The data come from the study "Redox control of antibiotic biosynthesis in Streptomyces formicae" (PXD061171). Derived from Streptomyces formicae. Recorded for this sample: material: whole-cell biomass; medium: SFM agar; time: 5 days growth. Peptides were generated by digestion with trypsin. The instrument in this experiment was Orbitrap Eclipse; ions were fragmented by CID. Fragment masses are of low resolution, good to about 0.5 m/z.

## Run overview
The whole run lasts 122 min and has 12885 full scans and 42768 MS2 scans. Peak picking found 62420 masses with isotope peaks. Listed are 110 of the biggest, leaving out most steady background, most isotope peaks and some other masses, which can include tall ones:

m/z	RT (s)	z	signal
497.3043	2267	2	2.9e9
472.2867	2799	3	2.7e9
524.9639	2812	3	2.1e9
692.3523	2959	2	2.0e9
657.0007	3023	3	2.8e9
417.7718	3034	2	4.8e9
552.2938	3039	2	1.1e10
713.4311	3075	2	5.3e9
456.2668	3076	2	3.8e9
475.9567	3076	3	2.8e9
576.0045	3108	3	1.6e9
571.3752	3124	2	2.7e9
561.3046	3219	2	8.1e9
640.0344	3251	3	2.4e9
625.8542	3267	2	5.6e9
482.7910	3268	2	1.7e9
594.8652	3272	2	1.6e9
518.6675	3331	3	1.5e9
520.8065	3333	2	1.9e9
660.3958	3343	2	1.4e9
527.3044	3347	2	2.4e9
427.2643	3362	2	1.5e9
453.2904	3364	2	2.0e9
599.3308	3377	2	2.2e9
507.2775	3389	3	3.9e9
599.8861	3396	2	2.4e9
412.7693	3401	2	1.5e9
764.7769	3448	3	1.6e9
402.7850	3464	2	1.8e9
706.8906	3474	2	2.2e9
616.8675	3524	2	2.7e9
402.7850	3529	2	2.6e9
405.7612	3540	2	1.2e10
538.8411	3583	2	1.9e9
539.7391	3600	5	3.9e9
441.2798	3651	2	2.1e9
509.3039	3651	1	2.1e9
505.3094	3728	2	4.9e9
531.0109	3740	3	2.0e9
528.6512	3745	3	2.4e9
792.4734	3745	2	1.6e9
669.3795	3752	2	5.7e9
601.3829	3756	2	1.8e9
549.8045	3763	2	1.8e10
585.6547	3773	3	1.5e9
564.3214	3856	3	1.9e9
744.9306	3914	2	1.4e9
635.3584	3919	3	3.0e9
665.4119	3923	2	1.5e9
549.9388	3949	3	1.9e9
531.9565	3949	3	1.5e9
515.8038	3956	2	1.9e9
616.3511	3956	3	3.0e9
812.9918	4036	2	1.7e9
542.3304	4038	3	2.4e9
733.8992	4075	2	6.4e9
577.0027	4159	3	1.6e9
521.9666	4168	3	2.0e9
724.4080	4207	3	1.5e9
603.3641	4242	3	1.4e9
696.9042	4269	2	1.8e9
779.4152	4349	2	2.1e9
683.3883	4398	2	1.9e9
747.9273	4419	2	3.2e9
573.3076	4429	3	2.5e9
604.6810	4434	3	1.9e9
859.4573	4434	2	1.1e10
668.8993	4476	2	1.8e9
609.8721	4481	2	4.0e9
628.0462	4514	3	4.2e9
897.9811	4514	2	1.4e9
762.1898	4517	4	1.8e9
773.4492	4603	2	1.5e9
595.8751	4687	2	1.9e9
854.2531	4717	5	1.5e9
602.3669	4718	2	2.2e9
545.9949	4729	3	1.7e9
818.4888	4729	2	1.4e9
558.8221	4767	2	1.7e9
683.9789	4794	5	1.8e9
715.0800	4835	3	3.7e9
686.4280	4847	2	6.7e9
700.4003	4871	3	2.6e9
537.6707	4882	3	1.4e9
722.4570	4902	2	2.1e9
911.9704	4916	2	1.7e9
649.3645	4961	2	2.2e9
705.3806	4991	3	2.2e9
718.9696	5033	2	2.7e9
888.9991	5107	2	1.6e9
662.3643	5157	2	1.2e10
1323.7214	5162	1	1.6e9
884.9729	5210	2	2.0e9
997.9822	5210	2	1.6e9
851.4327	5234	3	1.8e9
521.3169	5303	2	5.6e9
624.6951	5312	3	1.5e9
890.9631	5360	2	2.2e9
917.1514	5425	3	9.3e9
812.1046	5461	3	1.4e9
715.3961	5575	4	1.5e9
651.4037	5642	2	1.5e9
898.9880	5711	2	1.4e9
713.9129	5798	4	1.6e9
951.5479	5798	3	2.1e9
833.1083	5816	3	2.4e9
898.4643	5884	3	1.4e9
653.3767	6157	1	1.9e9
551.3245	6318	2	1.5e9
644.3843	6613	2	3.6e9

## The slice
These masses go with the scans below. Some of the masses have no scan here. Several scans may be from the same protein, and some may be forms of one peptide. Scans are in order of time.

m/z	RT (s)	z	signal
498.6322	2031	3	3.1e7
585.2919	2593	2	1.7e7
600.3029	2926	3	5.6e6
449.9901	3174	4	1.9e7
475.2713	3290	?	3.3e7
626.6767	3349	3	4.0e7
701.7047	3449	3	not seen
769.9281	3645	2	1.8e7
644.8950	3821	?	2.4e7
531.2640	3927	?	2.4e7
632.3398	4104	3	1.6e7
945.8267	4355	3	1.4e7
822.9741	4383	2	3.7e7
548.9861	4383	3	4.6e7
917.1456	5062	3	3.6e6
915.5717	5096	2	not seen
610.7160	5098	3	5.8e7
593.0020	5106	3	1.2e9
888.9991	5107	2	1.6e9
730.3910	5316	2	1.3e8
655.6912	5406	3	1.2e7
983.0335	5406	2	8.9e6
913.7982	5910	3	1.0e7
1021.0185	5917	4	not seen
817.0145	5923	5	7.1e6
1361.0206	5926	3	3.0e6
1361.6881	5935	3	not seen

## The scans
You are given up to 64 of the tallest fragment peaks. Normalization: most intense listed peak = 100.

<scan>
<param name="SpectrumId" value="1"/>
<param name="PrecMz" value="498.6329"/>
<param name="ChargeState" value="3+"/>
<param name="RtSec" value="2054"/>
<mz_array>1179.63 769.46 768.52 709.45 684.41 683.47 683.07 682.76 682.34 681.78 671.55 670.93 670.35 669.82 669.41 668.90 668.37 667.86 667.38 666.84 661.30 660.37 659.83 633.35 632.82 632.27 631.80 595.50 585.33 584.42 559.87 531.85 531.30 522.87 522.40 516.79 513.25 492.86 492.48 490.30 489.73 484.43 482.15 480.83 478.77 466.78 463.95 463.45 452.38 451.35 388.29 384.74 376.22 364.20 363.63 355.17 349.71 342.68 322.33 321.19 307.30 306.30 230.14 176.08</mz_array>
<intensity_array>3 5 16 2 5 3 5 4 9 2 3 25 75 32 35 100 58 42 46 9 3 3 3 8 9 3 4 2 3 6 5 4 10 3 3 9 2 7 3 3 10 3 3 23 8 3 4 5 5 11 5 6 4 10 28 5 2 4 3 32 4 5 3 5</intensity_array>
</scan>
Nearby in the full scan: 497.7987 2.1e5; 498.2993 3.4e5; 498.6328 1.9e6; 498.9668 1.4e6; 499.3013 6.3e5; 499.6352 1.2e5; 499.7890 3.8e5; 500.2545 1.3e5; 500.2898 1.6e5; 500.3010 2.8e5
Sequence: [TMTpro]-AHGRPGYK[TMTpro] (probable)
Source protein: Aminopeptidase Y (Arg, Lys, Leu preference) (KY5_6276c, A0A291QII5)
Fragment ions:
  451.35 y1
  768.52 y4
  384.74 y4(2+)
  559.87 y7(2+)
  376.22 b1
  513.25 b2
  363.63 b4(2+)
  522.40 b7(2+)
  769.46 y4+i

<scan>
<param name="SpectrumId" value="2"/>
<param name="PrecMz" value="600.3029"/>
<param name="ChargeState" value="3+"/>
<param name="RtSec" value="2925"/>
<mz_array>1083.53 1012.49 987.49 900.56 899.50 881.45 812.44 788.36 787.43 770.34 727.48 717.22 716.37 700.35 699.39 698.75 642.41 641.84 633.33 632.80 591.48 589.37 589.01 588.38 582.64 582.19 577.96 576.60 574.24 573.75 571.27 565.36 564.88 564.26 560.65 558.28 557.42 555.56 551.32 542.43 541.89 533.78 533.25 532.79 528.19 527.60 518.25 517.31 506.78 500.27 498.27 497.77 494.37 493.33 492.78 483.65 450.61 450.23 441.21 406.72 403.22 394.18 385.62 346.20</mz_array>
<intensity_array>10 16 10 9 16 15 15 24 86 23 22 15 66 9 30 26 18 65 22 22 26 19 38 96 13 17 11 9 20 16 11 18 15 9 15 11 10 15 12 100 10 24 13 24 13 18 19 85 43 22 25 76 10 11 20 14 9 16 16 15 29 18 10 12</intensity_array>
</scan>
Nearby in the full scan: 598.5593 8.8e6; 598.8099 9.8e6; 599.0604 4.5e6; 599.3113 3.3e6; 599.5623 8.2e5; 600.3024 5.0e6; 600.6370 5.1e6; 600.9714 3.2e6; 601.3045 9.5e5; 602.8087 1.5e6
Sequence: AHLSQFQSIAQANGGNR (confident)
Source protein: Aminopeptidase Y (Arg, Lys, Leu preference) (KY5_6276c, A0A291QII5)
Fragment ions:
  346.20 y3
  403.22 y4
  517.31 y5
  588.38 y6
  716.37 y7
  787.43 y8
  394.18 y8(2+)
  987.49 y10
  558.28 y11(2+)
  812.44 b7
  406.72 b7(2+)
  899.50 b8
  450.23 b8(2+)
  1012.49 b9
  506.78 b9(2+)
  1083.53 b10
  542.43 b10(2+)
  641.84 b12(2+)
  727.48 b14(2+)
  500.27 y5-NH3
  881.45 b8-H2O
  497.77 b9-H2O(2+)
  518.25 y5+i
  717.22 y7+i
  788.36 y8+i

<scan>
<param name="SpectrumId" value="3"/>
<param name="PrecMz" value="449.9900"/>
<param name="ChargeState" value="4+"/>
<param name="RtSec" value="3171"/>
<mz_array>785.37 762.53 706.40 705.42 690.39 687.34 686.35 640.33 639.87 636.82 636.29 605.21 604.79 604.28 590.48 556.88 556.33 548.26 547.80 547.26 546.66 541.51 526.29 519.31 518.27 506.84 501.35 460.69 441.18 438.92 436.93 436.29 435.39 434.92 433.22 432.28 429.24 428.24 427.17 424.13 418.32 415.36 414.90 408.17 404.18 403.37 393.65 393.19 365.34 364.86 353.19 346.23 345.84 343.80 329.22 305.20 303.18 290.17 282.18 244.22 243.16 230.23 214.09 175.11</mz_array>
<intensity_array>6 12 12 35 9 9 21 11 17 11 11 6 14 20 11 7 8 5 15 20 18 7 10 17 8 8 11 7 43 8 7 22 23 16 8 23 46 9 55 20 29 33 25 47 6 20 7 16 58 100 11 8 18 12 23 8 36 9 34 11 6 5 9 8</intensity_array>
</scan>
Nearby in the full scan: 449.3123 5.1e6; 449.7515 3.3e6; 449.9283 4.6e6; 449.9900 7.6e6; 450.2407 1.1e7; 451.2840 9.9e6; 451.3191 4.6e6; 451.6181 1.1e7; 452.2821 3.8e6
Sequence: [TMTpro]-LTADGHLVC[Carbamidomethyl]VHDR (confident)
Source protein: Glycerophosphodiester phosphodiesterase (J4032_36120, A0ABY3WX78)
Fragment ions:
  175.11 y1
  290.17 y2
  427.17 y3
  214.09 y3(2+)
  526.29 y4
  686.35 y5
  343.80 y5(2+)
  785.37 y6
  393.19 y6(2+)
  518.27 y8(2+)
  364.86 y9(3+)
  604.28 y10(2+)
  639.87 y11(2+)
  690.39 y12(2+)
  418.32 b1
  519.31 b2
  590.48 b3
  705.42 b4
  762.53 b5
  506.84 b7(2+)
  556.33 b8(2+)
  636.29 b9(2+)
  501.35 b2-H2O
  547.26 y9(2+) or b8-H2O(2+)
  428.24 y3+i
  687.34 y5+i
  706.40 b4+i

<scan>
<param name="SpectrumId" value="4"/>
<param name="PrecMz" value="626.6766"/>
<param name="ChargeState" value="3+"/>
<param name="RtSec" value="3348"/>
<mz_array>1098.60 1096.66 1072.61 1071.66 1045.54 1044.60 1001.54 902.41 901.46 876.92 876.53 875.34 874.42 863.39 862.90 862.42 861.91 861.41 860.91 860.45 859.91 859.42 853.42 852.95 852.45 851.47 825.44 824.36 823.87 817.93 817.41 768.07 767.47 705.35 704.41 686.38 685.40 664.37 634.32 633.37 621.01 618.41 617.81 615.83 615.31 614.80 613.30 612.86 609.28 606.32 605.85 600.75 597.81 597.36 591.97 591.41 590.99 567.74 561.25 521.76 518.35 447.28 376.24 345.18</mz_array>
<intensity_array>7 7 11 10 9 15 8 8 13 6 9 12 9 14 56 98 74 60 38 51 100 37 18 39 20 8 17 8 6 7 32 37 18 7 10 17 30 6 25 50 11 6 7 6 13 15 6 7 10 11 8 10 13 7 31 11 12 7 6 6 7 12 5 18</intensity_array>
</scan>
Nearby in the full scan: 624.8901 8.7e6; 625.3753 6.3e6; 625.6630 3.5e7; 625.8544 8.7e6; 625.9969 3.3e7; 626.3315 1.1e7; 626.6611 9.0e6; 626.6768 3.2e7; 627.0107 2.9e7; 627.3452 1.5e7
Sequence: [TMTpro]-AAADALGYRPNEVAR (probable)
Source protein: LacI family transcriptional regulator (KY5_0250c, A0A291Q196)
Fragment ions:
  345.18 y3
  685.40 y6
  376.24 b1
  447.28 b2
  518.35 b3
  633.37 b4
  704.41 b5
  874.42 b7
  597.81 b9(2+)
  767.47 b12(2+)
  852.95 b14(2+)
  615.31 b4-H2O
  817.41 b6 or b13(2+)
  621.01 prec-H2O(3+)
  634.32 b4+i

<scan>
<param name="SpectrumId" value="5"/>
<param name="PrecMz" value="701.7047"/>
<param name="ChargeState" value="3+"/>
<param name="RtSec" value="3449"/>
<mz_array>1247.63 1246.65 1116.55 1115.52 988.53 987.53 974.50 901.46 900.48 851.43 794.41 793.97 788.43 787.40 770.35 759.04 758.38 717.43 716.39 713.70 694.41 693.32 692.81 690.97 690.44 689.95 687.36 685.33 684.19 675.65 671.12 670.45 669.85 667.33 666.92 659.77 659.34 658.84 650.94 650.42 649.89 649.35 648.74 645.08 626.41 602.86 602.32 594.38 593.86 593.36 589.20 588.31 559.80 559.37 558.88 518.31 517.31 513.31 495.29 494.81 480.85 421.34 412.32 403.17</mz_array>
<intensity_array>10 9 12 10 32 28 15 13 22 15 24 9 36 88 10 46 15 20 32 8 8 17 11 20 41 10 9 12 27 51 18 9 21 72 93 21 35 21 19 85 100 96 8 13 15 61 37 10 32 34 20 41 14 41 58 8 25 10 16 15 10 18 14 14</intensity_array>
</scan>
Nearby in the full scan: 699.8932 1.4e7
Relative to scan 2, this peptide measures about 304.21 Da heavier. Shared peaks include scan 2's y4, y5, y6, y7, y8 and y10. Moved by the same mass, divided by the ion's charge: that scan's b7 to 1116.55, b8(2+) to 602.32, b9(2+) to 659.34, b12(2+) to 793.97.
Sequence: [TMTpro]-AHLSQFQSIAQANGGNR (confident)
Source protein: Aminopeptidase Y (Arg, Lys, Leu preference) (KY5_6276c, A0A291QII5)
Fragment ions:
  403.17 y4
  517.31 y5
  588.31 y6
  716.39 y7
  787.40 y8
  900.48 y9
  987.53 y10
  1115.52 y11
  513.31 b2
  626.41 b3
  421.34 b5(2+)
  988.53 b6
  1116.55 b7
  602.32 b8(2+)
  659.34 b9(2+)
  758.38 b11(2+)
  793.97 b12(2+)
  770.35 y8-NH3
  593.36 b8-H2O(2+)
  649.89 b9-H2O(2+)
  518.31 y5+i
  589.20 y6+i
  788.43 y8+i
  901.46 y9+i

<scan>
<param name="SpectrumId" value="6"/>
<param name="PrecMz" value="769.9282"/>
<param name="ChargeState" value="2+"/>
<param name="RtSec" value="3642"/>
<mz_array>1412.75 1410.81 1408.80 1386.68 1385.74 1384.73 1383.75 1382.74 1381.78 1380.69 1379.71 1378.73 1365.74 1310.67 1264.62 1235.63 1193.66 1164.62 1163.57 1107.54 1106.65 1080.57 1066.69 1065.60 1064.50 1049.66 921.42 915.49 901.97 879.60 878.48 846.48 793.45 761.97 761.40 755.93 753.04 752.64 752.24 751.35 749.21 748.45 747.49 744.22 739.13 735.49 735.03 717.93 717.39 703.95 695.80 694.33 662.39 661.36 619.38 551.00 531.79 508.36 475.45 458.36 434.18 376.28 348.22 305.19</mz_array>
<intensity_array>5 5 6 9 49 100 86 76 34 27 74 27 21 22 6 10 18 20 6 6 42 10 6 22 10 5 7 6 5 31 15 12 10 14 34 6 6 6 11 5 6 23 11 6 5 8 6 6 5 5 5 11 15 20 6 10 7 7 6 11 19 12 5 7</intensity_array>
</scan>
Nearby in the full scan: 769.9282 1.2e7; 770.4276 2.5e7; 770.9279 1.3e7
Sequence: [TMTpro]-AVGEPSTTAFVR (possible)
Source protein: DNA double-strand break repair Rad50 ATPase (KY5_6483, A0A291QIF9), if the peptide is right
Fragment ions:
  694.33 y6
  878.48 y8
  1064.50 y10
  1163.57 y11
  376.28 b1
  475.45 b2
  661.36 b4
  348.22 a1
  761.40 prec-H2O(2+)

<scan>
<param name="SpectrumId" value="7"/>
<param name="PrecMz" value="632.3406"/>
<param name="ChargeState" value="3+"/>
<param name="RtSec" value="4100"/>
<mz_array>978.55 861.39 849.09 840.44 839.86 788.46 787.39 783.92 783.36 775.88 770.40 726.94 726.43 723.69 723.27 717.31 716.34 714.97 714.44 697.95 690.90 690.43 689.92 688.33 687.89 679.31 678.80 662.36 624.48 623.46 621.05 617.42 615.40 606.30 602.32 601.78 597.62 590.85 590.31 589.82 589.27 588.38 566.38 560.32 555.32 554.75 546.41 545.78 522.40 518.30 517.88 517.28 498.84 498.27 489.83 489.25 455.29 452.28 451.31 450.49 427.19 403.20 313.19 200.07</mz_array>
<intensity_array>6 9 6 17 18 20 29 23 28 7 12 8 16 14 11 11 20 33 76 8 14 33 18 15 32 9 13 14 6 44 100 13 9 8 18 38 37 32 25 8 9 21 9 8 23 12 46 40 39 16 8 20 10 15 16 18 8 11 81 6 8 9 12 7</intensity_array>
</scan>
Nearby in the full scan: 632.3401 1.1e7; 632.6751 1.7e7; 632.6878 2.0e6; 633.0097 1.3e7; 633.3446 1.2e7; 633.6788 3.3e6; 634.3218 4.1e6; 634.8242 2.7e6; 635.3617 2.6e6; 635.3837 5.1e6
Against scan 2, this peptide measures about 96.11 Da heavier. Shared peaks include scan 2's y4, y5, y6, y7 and y8. Moved by the same mass, divided by the ion's charge: that scan's b9(2+) to 554.75 (b7(2+) here), b10(2+) to 590.31 (b8(2+) here), b12(2+) to 689.92 (b10(2+) here).
Sequence: [TMTpro]-LSQFQSIAQANGGNR (probable)
Source protein: Aminopeptidase Y (Arg, Lys, Leu preference) (KY5_6276c, A0A291QII5)
Fragment ions:
  403.20 y4
  517.28 y5
  588.38 y6
  716.34 y7
  787.39 y8
  554.75 b7(2+)
  590.31 b8(2+)
  689.92 b10(2+)
  615.40 b3-H2O
  978.55 b6-NH3
  545.78 b7-H2O(2+)
  589.27 y6+i
  717.31 y7+i

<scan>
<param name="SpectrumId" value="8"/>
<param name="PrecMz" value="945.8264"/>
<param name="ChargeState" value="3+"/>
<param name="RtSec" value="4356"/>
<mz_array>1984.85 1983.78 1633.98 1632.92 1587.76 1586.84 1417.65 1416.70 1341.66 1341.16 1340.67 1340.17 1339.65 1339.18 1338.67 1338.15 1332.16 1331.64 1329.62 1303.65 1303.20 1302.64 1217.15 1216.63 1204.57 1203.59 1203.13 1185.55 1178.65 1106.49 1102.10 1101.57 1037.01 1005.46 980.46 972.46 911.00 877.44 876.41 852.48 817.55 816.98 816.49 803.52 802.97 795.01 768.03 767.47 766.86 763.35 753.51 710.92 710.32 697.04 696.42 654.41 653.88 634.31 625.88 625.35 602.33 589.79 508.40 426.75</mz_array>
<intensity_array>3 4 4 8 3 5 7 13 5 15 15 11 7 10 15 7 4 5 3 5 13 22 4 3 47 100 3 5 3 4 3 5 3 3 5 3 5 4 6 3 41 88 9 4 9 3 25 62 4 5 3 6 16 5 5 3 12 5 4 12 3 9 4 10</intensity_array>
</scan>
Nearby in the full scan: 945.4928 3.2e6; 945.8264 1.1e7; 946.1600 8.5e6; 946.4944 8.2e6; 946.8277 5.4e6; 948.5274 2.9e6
Sequence: [TMTpro]-K[TMTpro]DYYAGLNVPTEIETEGDGR (confident)
Source protein: Aminopeptidase Y (Arg, Lys, Leu preference) (KY5_6276c, A0A291QII5)
Fragment ions:
  634.31 y6
  763.35 y7
  876.41 y8
  1005.46 y9
  1106.49 y10
  1203.59 y11
  602.33 y11(2+)
  1302.64 y12
  1416.70 y13
  1586.84 y15
  911.00 y17(2+)
  1983.78 y18
  852.48 b2
  426.75 b2(2+)
  508.40 b3(2+)
  1178.65 b4
  589.79 b4(2+)
  625.35 b5(2+)
  653.88 b6(2+)
  710.32 b7(2+)
  767.47 b8(2+)
  1632.92 b9
  816.98 b9(2+)
  980.46 b12(2+)
  1037.01 b13(2+)
  1101.57 b14(2+)
  1216.63 b16(2+)
  1185.55 y11-H2O
  1204.57 y11+i
  1417.65 y13+i
  1587.76 y15+i
  1633.98 b9+i
  1984.85 y18+i

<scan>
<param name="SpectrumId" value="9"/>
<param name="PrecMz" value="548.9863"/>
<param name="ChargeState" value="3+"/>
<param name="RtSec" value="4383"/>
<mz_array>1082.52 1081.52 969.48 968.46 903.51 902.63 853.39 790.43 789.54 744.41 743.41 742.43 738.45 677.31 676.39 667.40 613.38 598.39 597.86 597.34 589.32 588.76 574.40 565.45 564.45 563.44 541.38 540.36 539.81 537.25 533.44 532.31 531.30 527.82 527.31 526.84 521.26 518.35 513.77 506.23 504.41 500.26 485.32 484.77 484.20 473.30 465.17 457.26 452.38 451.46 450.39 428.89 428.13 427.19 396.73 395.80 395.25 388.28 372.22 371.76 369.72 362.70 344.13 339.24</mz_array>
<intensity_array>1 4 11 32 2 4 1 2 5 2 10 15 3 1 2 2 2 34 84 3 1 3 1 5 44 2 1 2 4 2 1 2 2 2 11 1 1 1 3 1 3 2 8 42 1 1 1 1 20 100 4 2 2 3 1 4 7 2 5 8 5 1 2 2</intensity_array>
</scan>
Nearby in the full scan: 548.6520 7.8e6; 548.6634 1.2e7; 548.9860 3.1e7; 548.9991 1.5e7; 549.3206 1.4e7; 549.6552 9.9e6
Sequence: [TMTpro]-AQYADDLLK[TMTpro] (confident)
Source protein: DNA double-strand break repair Rad50 ATPase (KY5_6483, A0A291QIF9)
Fragment ions:
  451.46 y1
  564.45 y2
  504.41 b2
  738.45 b4
  369.72 b4(2+)
  427.19 b5(2+)
  968.46 b6
  484.77 b6(2+)
  1081.52 b7
  597.86 b8(2+)
  452.38 y1+i
  565.45 y2+i
  969.48 b6+i
  1082.52 b7+i

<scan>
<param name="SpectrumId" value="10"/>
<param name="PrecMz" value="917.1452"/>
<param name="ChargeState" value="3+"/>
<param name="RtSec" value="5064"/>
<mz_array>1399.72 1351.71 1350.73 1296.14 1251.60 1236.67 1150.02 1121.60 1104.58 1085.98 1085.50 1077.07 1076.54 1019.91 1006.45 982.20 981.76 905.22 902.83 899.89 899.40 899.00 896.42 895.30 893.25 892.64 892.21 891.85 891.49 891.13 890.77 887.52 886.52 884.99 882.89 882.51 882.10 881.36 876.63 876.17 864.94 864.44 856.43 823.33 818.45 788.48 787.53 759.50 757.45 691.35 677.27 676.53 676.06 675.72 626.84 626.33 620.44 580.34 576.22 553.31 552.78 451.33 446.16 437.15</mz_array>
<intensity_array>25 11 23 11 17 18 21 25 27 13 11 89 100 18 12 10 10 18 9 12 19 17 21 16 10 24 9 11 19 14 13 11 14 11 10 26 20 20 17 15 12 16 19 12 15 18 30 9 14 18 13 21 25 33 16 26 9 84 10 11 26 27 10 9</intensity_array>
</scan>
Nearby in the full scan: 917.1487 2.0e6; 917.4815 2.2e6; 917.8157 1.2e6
Sequence: [TMTpro]-IASPNPGYFVYDDDPTIEK[TMTpro] (confident)
Source protein: Aminopeptidase Y (Arg, Lys, Leu preference) (KY5_6276c, A0A291QII5)
Fragment ions:
  451.33 y1
  580.34 y2
  891.49 y5
  1006.45 y6
  1121.60 y7
  1236.67 y8
  1399.72 y9
  823.33 y11(2+)
  905.22 y12(2+)
  982.20 y14(2+)
  787.53 b5
  1104.58 b8
  1251.60 b9
  626.33 b9(2+)
  1350.73 b10
  675.72 b10(2+)
  757.45 b11(2+)
  1085.50 b17(2+)
  1150.02 b18(2+)
  1076.54 b17-H2O(2+)
  759.50 a5
  788.48 b5+i
  1351.71 b10+i

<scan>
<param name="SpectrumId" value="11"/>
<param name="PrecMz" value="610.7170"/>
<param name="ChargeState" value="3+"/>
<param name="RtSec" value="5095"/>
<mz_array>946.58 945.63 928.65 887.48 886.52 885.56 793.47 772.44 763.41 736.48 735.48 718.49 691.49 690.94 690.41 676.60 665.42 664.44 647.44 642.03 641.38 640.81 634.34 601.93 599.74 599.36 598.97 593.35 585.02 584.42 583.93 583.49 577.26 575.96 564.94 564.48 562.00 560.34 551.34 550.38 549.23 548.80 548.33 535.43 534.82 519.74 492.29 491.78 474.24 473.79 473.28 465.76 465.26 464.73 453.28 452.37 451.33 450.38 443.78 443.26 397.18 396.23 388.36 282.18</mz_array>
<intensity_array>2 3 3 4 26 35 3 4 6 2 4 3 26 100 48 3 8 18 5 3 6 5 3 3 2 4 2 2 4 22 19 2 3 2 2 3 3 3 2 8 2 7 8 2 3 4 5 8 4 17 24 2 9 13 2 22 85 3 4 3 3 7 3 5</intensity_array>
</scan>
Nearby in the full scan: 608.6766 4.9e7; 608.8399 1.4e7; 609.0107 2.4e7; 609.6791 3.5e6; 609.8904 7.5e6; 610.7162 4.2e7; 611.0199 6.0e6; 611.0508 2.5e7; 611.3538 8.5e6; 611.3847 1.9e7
Sequence: [TMTpro]-LAAPDIPLANVK[TMTpro] (confident)
Source protein: Aminopeptidase Y (Arg, Lys, Leu preference) (KY5_6276c, A0A291QII5)
Fragment ions:
  451.33 y1
  550.38 y2
  664.44 y3
  735.48 y4
  945.63 y6
  473.28 y6(2+)
  560.34 b3
  772.44 b5
  885.56 b6
  583.93 b9(2+)
  690.41 b11(2+)
  452.37 y1+i
  551.34 y2+i
  665.42 y3+i
  736.48 y4+i
  946.58 y6+i

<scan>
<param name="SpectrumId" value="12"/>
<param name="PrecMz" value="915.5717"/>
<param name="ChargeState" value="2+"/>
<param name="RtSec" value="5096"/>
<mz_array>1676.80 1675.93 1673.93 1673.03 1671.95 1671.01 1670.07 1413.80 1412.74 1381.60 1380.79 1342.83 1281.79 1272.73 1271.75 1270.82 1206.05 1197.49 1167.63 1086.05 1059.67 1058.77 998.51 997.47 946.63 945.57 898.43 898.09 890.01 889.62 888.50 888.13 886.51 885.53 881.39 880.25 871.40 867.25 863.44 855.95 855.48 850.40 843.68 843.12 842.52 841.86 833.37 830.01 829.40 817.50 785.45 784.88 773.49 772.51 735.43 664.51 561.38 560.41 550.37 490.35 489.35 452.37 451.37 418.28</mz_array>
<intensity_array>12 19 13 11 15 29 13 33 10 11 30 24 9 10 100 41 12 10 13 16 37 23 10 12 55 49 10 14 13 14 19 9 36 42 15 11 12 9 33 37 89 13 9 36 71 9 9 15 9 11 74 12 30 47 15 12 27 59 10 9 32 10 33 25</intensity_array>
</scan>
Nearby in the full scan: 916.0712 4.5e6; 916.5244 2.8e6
Same neutral mass as scan 11, in a different charge state and at about the same time. The peaks in common include scan 11's b3, b5, b6, y1, y2, y3, y4 and y6.
Sequence: [TMTpro]-LAAPDIPLANVK[TMTpro] (confident)
Source protein: Aminopeptidase Y (Arg, Lys, Leu preference) (KY5_6276c, A0A291QII5)
Fragment ions:
  451.37 y1
  550.37 y2
  664.51 y3
  735.43 y4
  945.57 y6
  1058.77 y7
  1270.82 y9
  1412.74 y11
  418.28 b1
  489.35 b2
  560.41 b3
  772.51 b5
  885.53 b6
  452.37 y1+i
  490.35 b2+i
  561.38 b3+i
  773.49 b5+i

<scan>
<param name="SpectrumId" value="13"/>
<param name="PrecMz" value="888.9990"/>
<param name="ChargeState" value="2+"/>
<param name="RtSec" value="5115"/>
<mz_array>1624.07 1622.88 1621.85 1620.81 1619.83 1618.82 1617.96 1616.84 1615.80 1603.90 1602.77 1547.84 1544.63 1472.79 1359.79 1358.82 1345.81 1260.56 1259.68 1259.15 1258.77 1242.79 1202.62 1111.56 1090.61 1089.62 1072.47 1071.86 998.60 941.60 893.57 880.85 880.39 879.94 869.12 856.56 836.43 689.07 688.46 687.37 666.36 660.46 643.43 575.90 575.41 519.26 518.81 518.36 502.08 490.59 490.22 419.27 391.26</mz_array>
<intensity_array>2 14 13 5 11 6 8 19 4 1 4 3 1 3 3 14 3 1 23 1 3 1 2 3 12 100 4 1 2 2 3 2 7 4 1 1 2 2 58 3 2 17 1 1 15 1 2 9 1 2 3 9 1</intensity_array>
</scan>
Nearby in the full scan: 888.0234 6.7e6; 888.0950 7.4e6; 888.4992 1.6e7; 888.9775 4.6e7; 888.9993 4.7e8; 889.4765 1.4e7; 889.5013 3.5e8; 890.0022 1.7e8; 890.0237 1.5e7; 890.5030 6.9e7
Sequence: [TMTpro]-NVGIPVGGLFSGAER (confident)
Source protein: Aminopeptidase Y (Arg, Lys, Leu preference) (KY5_6276c, A0A291QII5)
Fragment ions:
  666.36 y6
  836.43 y8
  893.57 y9
  1089.62 y11
  1202.62 y12
  1259.68 y13
  1358.82 y14
  419.27 b1
  518.36 b2
  575.41 b3
  688.46 b4
  941.60 b7
  998.60 b8
  1111.56 b9
  1258.77 b10
  1345.81 b11
  1602.77 b14
  1072.47 y11-NH3
  391.26 a1
  490.22 a2
  660.46 a4
  879.94 prec-H2O(2+)
  1090.61 y11+i
  1260.56 y13+i
  1359.79 y14+i
  1603.90 b14+i

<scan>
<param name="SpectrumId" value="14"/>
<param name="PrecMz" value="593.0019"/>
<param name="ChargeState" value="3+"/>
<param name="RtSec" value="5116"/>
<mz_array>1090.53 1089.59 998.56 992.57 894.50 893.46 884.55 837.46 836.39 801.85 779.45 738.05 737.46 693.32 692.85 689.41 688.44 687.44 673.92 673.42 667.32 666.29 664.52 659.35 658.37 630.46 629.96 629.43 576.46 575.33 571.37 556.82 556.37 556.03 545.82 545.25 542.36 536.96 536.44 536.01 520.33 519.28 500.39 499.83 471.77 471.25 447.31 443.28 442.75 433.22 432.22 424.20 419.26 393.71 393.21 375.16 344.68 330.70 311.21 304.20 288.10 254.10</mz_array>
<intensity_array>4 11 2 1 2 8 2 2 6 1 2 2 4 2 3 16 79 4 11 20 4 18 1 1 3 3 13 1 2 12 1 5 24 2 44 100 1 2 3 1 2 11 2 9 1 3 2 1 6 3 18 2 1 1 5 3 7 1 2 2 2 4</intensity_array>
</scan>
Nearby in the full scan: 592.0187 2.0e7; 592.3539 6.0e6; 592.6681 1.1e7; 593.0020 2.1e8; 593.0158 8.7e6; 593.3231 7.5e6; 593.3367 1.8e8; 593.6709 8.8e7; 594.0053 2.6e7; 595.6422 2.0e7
Same neutral mass as scan 13, at another charge and at about the same time. Recurring here: scan 13's b3, b4, b8, y6, y8, y9 and y11.
Sequence: [TMTpro]-NVGIPVGGLFSGAER (confident)
Source protein: Aminopeptidase Y (Arg, Lys, Leu preference) (KY5_6276c, A0A291QII5)
Fragment ions:
  304.20 y2
  375.16 y3
  432.22 y4
  519.28 y5
  666.29 y6
  779.45 y7
  836.39 y8
  893.46 y9
  447.31 y9(2+)
  992.57 y10
  1089.59 y11
  545.25 y11(2+)
  575.33 b3
  688.44 b4
  884.55 b6
  471.25 b7(2+)
  998.56 b8
  499.83 b8(2+)
  556.37 b9(2+)
  629.96 b10(2+)
  673.42 b11(2+)
  737.46 b13(2+)
  536.44 y11-H2O(2+)
  433.22 y4+i
  520.33 y5+i
  576.46 b3+i
  667.32 y6+i
  689.41 b4+i
  837.46 y8+i
  894.50 y9+i
  1090.53 y11+i

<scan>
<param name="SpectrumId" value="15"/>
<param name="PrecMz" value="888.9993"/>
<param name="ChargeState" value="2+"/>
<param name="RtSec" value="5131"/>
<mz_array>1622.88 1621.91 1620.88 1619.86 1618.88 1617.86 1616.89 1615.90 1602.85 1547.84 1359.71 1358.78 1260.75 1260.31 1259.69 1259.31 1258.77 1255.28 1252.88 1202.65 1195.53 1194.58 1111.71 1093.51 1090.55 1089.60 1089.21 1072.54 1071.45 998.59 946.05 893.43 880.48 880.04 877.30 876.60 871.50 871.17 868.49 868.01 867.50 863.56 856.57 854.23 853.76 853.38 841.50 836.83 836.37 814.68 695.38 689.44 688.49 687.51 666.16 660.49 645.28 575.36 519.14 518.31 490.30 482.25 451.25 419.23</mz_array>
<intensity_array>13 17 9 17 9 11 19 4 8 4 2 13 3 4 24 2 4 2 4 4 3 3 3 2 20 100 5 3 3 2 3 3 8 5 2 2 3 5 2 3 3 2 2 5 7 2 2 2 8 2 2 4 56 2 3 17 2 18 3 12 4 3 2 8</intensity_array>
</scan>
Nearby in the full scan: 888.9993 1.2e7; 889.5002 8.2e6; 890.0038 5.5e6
The same neutral mass as scan 14, at another charge and at about the same time. Recurring here: that scan's b3, b4, b8, y8, y9 and y11.
Sequence: [TMTpro]-NVGIPVGGLFSGAER (confident)
Source protein: Aminopeptidase Y (Arg, Lys, Leu preference) (KY5_6276c, A0A291QII5)
Fragment ions:
  836.37 y8
  893.43 y9
  1089.60 y11
  1202.65 y12
  1259.69 y13
  1358.78 y14
  419.23 b1
  518.31 b2
  575.36 b3
  688.49 b4
  998.59 b8
  1111.71 b9
  1258.77 b10
  1602.85 b14
  1072.54 y11-NH3
  867.50 b6-NH3
  490.30 a2
  660.49 a4
  856.57 a6
  880.04 prec-H2O(2+)
  689.44 b4+i
  1090.55 y11+i
  1359.71 y14+i

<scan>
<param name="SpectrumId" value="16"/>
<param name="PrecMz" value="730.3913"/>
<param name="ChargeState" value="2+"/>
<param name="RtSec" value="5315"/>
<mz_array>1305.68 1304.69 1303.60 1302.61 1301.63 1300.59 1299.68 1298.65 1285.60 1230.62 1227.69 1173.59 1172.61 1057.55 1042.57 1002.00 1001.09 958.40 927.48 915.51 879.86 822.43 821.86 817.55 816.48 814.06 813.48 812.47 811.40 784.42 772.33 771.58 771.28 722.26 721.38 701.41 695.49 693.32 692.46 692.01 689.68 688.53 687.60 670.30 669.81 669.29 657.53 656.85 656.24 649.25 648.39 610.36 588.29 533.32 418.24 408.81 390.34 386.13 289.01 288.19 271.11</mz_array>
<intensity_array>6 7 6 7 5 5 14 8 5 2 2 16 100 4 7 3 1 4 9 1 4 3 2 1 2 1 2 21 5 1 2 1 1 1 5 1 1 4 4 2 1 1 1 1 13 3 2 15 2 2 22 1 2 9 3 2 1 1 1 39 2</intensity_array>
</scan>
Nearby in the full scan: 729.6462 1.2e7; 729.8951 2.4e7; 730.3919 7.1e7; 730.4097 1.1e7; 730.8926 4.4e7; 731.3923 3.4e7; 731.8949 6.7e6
Sequence: [TMTpro]-LDDYFVDLR (confident)
Source protein: Erythromycin esterase (KY5_1554, A0A291Q4P6)
Fragment ions:
  288.19 y2
  812.47 y6
  927.48 y7
  1042.57 y8
  418.24 b1
  533.32 b2
  648.39 b3
  811.40 b4
  958.40 b5
  1057.55 b6
  1172.61 b7
  1285.60 b8
  721.38 prec-H2O(2+)
  649.25 b3+i
  813.48 y6+i
  1173.59 b7+i

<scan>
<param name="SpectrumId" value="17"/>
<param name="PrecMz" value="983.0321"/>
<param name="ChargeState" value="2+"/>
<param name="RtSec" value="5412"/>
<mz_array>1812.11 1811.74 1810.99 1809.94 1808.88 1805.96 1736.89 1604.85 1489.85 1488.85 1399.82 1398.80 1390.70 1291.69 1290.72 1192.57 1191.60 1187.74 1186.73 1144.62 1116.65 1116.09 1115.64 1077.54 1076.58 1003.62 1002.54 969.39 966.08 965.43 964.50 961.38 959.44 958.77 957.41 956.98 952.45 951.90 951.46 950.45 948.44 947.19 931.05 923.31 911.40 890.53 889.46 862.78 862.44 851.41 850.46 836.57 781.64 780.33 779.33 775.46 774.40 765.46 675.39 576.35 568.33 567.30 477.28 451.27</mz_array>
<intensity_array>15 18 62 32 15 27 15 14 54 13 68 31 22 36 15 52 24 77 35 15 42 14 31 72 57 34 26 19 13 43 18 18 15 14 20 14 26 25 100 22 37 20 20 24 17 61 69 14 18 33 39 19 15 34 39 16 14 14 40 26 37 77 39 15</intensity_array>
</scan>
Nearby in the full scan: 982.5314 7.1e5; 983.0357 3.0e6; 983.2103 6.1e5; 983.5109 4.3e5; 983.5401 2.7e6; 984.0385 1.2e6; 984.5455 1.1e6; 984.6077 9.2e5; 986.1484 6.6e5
Sequence: [TMTpro]-GDVVVDLLAPDGTAYR (confident)
Source protein: Aminopeptidase Y (Arg, Lys, Leu preference) (KY5_6276c, A0A291QII5)
Fragment ions:
  567.30 y5
  779.33 y7
  850.46 y8
  1076.58 y10
  1191.60 y11
  1290.72 y12
  1488.85 y14
  477.28 b2
  576.35 b3
  675.39 b4
  774.40 b5
  889.46 b6
  1002.54 b7
  1115.64 b8
  1186.73 b9
  1398.80 b11
  568.33 y5+i

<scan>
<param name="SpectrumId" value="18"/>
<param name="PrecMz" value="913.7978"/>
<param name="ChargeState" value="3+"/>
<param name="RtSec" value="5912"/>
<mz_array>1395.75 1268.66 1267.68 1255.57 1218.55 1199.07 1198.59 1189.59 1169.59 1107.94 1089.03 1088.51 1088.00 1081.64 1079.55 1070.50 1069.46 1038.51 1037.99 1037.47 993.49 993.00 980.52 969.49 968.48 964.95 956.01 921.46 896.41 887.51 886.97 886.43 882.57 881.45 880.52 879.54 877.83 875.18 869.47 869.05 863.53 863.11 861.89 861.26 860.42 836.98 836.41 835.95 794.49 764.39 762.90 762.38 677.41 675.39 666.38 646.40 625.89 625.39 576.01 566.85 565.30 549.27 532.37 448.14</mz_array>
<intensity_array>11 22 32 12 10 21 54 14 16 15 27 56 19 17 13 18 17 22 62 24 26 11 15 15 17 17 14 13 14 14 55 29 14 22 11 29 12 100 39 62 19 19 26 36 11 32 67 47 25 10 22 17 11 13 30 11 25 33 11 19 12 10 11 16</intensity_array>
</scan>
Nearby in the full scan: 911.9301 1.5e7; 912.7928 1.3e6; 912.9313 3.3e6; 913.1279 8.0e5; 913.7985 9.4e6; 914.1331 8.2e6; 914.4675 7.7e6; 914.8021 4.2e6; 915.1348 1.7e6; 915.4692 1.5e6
Sequence: [TMTpro]-LDAAGFTTSVQQFTSSGATGYNLV (confident)
Source protein: Aminopeptidase Y (Arg, Lys, Leu preference) (KY5_6276c, A0A291QII5)
Fragment ions:
  565.30 y5
  666.38 y6
  794.49 y8
  881.45 y9
  968.48 y10
  1069.46 y11
  675.39 b4
  879.54 b6
  980.52 b7
  1081.64 b8
  1267.68 b10
  1395.75 b11
  762.90 b12(2+)
  836.41 b13(2+)
  886.43 b14(2+)
  1037.99 b18(2+)
  1088.51 b19(2+)
  1198.59 b21(2+)
  993.00 b17-H2O(2+)
  880.52 b6+i
  882.57 y9+i
  1268.66 b10+i

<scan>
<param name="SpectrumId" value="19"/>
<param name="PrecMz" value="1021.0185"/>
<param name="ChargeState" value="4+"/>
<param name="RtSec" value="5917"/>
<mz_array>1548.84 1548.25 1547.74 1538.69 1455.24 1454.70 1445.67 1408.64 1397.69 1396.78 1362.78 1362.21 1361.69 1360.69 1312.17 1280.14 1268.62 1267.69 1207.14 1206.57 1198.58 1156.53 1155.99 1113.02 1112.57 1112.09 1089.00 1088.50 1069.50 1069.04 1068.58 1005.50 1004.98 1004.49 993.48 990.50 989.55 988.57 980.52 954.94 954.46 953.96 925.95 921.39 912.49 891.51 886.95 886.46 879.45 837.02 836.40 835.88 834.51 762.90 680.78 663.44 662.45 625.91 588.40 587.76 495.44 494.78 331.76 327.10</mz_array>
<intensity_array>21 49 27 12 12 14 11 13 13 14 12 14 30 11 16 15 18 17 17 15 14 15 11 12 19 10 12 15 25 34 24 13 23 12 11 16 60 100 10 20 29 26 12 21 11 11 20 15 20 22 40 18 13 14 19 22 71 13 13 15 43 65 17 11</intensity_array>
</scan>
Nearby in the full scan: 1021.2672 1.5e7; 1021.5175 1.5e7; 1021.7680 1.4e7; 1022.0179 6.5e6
Relative to scan 18, the neutral mass is about 1341.67 Da heavier. The peaks in common include that scan's b6, b7, b10, b19(2+) and b21(2+).
Sequence: [TMTpro]-LDAAGFTTSVQQFTSSGATGYNLVADWPGGDPNK[TMTpro] (probable)
Source protein: Aminopeptidase Y (Arg, Lys, Leu preference) (KY5_6276c, A0A291QII5)
Fragment ions:
  662.45 y3
  331.76 y3(2+)
  834.51 y5
  891.51 y6
  988.57 y7
  494.78 y7(2+)
  1360.69 y10
  953.96 y15(2+)
  1004.49 y16(2+)
  1068.58 y18(2+)
  1112.09 y19(2+)
  1155.99 y20(2+)
  1206.57 y21(2+)
  879.45 b6
  980.52 b7
  1267.69 b10
  1088.50 b19(2+)
  1198.58 b21(2+)
  1361.69 b24(2+)
  1396.78 b25(2+)
  1454.70 b26(2+)
  1547.74 b27(2+)
  1156.53 y8-H2O
  663.44 y3+i
  989.55 y7+i
  1268.62 b10+i

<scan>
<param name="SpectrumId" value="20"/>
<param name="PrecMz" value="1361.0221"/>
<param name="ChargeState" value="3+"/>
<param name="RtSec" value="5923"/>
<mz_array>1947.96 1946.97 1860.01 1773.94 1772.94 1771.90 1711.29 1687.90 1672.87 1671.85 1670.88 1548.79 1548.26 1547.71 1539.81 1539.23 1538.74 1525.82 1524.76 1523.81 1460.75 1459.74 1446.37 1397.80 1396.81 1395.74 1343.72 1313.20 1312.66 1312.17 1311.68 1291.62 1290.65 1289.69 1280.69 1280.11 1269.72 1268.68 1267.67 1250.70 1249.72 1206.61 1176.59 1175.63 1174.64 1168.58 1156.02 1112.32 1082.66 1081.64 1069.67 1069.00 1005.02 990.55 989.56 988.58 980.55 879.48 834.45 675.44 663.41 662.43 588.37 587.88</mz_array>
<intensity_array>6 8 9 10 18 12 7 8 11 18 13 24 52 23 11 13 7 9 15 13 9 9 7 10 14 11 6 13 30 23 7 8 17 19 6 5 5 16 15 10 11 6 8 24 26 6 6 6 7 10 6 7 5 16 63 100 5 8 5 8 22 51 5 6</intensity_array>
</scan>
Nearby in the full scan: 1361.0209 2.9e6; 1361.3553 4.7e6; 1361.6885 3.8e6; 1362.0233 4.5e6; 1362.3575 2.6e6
Same neutral mass as scan 19, at another charge and at about the same time. Recurring here: that scan's b7, b10, b25(2+), b27(2+), y3, y5, y7 and y19(2+).
Sequence: [TMTpro]-LDAAGFTTSVQQFTSSGATGYNLVADWPGGDPNK[TMTpro] (confident)
Source protein: Aminopeptidase Y (Arg, Lys, Leu preference) (KY5_6276c, A0A291QII5)
Fragment ions:
  662.43 y3
  834.45 y5
  988.58 y7
  1174.64 y8
  587.88 y8(2+)
  1289.69 y9
  1459.74 y11
  1112.32 y19(2+)
  1280.11 y22(2+)
  675.44 b4
  879.48 b6
  980.55 b7
  1081.64 b8
  1168.58 b9
  1267.67 b10
  1395.74 b11
  1523.81 b12
  1670.88 b13
  1771.90 b14
  1311.68 b23(2+)
  1396.81 b25(2+)
  1547.71 b27(2+)
  1249.72 b10-H2O
  663.41 y3+i
  989.56 y7+i
  1082.66 b8+i
  1250.70 b10-H2O+i
  1290.65 y9+i
  1460.75 y11+i
  1524.76 b12+i

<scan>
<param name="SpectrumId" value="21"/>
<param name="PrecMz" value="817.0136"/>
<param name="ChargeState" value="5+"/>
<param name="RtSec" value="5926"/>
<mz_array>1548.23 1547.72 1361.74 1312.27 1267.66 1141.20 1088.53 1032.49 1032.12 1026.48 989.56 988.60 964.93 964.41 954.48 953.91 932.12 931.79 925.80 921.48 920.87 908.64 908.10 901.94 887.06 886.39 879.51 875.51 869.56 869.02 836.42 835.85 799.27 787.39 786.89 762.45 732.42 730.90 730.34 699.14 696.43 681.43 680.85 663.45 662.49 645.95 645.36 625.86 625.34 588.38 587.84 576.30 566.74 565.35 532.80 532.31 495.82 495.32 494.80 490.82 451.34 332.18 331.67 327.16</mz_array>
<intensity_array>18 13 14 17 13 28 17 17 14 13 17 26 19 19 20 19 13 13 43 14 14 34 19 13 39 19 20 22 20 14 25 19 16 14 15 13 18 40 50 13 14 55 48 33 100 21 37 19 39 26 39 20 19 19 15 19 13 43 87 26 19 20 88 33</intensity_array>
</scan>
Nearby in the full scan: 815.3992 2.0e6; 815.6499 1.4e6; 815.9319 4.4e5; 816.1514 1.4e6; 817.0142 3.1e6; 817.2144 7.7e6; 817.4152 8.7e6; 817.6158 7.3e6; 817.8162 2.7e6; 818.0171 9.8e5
Same neutral mass as scan 20, at another charge and at about the same time. Shared peaks include that scan's b6, b10, b27(2+), y3, y7 and y8(2+).
Sequence: [TMTpro]-LDAAGFTTSVQQFTSSGATGYNLVADWPGGDPNK[TMTpro] (probable)
Source protein: Aminopeptidase Y (Arg, Lys, Leu preference) (KY5_6276c, A0A291QII5)
Fragment ions:
  451.34 y1
  565.35 y2
  662.49 y3
  331.67 y3(2+)
  988.60 y7
  494.80 y7(2+)
  587.84 y8(2+)
  680.85 y10(2+)
  730.34 y11(2+)
  925.80 y14(2+)
  732.42 b5
  879.51 b6
  1267.66 b10
  1088.53 b19(2+)
  1547.72 b27(2+)
  645.36 y9(2+) or y3-NH3
  663.45 y3+i
  989.56 y7+i

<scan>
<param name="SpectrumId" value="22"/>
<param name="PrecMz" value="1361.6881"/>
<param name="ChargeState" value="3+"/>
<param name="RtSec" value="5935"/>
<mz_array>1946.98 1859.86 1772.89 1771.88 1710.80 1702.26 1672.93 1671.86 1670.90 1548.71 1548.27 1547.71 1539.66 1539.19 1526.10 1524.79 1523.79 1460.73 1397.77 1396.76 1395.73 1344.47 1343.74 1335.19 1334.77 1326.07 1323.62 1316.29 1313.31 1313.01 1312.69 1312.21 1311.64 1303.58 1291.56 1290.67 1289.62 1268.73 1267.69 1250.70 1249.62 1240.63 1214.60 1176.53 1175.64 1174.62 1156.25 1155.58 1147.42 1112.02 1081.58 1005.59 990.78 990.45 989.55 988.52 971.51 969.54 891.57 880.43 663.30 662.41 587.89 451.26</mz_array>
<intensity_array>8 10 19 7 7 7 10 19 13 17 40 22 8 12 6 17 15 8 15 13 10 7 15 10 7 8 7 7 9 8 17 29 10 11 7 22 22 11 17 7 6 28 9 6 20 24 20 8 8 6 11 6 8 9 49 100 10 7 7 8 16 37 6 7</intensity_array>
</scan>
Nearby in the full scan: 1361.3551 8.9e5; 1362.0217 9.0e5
Sequence: [TMTpro]-LDAAGFTTSVQQFTSSGATGYNLVADWPGGDPNK[TMTpro] isolated at M+2 (probable)
Source protein: Aminopeptidase Y (Arg, Lys, Leu preference) (KY5_6276c, A0A291QII5)
Fragment ions:
  451.26 y1
  662.41 y3
  891.57 y6
  988.52 y7
  1174.62 y8
  587.89 y8(2+)
  1289.62 y9
  1112.02 y19(2+)
  1155.58 y20(2+)
  1343.74 y23(2+)
  1081.58 b8
  1267.69 b10
  1395.73 b11
  1523.79 b12
  1670.90 b13
  1771.88 b14
  1311.64 b23(2+)
  1396.76 b25(2+)
  1547.71 b27(2+)
  1710.80 b31(2+)
  971.51 y7-NH3
  1334.77 y23-H2O(2+)
  1249.62 b10-H2O
  1250.70 b10-NH3
  663.30 y3+i
  989.55 y7+i
  1175.64 y8+i
  1268.73 b10+i
  1290.67 y9+i
  1524.79 b12+i

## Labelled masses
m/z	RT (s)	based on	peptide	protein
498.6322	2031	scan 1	[TMTpro]-AHGRPGYK[TMTpro]	Aminopeptidase Y (Arg, Lys, Leu preference) (A0A291QII5)
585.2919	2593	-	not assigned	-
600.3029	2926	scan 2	AHLSQFQSIAQANGGNR	Aminopeptidase Y (Arg, Lys, Leu preference) (A0A291QII5)
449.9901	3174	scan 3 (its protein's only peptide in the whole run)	[TMTpro]-LTADGHLVC[Carbamidomethyl]VHDR	Glycerophosphodiester phosphodiesterase (A0ABY3WX78) (rests on one peptide)
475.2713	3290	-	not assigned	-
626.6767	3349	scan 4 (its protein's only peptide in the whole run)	[TMTpro]-AAADALGYRPNEVAR	LacI family transcriptional regulator (A0A291Q196) (rests on one peptide)
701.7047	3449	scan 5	[TMTpro]-AHLSQFQSIAQANGGNR	Aminopeptidase Y (Arg, Lys, Leu preference) (A0A291QII5)
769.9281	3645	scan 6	[TMTpro]-AVGEPSTTAFVR (only a guess)	DNA double-strand break repair Rad50 ATPase (A0A291QIF9), if the peptide is right
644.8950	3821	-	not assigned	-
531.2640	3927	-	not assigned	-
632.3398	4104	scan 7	[TMTpro]-LSQFQSIAQANGGNR	Aminopeptidase Y (Arg, Lys, Leu preference) (A0A291QII5)
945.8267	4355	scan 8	[TMTpro]-K[TMTpro]DYYAGLNVPTEIETEGDGR	Aminopeptidase Y (Arg, Lys, Leu preference) (A0A291QII5)
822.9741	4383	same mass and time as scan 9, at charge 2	[TMTpro]-AQYADDLLK[TMTpro]	DNA double-strand break repair Rad50 ATPase (A0A291QIF9)
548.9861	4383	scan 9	[TMTpro]-AQYADDLLK[TMTpro]	DNA double-strand break repair Rad50 ATPase (A0A291QIF9)
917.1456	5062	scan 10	[TMTpro]-IASPNPGYFVYDDDPTIEK[TMTpro]	Aminopeptidase Y (Arg, Lys, Leu preference) (A0A291QII5)
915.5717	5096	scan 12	[TMTpro]-LAAPDIPLANVK[TMTpro]	Aminopeptidase Y (Arg, Lys, Leu preference) (A0A291QII5)
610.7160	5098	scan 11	[TMTpro]-LAAPDIPLANVK[TMTpro]	Aminopeptidase Y (Arg, Lys, Leu preference) (A0A291QII5)
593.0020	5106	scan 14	[TMTpro]-NVGIPVGGLFSGAER	Aminopeptidase Y (Arg, Lys, Leu preference) (A0A291QII5)
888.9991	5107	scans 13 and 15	[TMTpro]-NVGIPVGGLFSGAER	Aminopeptidase Y (Arg, Lys, Leu preference) (A0A291QII5)
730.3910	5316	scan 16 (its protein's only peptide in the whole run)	[TMTpro]-LDDYFVDLR	Erythromycin esterase (A0A291Q4P6) (rests on one peptide)
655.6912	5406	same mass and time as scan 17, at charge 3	[TMTpro]-GDVVVDLLAPDGTAYR	Aminopeptidase Y (Arg, Lys, Leu preference) (A0A291QII5)
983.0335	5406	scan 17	[TMTpro]-GDVVVDLLAPDGTAYR	Aminopeptidase Y (Arg, Lys, Leu preference) (A0A291QII5)
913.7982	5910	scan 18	[TMTpro]-LDAAGFTTSVQQFTSSGATGYNLV	Aminopeptidase Y (Arg, Lys, Leu preference) (A0A291QII5)
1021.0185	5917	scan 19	[TMTpro]-LDAAGFTTSVQQFTSSGATGYNLVADWPGGDPNK[TMTpro]	Aminopeptidase Y (Arg, Lys, Leu preference) (A0A291QII5)
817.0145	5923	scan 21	[TMTpro]-LDAAGFTTSVQQFTSSGATGYNLVADWPGGDPNK[TMTpro]	Aminopeptidase Y (Arg, Lys, Leu preference) (A0A291QII5)
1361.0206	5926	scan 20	[TMTpro]-LDAAGFTTSVQQFTSSGATGYNLVADWPGGDPNK[TMTpro]	Aminopeptidase Y (Arg, Lys, Leu preference) (A0A291QII5)
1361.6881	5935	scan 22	[TMTpro]-LDAAGFTTSVQQFTSSGATGYNLVADWPGGDPNK[TMTpro] isolated at M+2	Aminopeptidase Y (Arg, Lys, Leu preference) (A0A291QII5)

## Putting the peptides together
- Scans 1, 2, 5, 7, 8, 10, 11, 12, 13, 14, 15, 17, 18, 19, 20, 21 and 22: 10 peptides of Aminopeptidase Y (Arg, Lys, Leu preference) (KY5_6276c, A0A291QII5). These scans cover residues 43-79, 89-122, 206-224, 227-246, 254-268 and 375-390 of its 442 residues.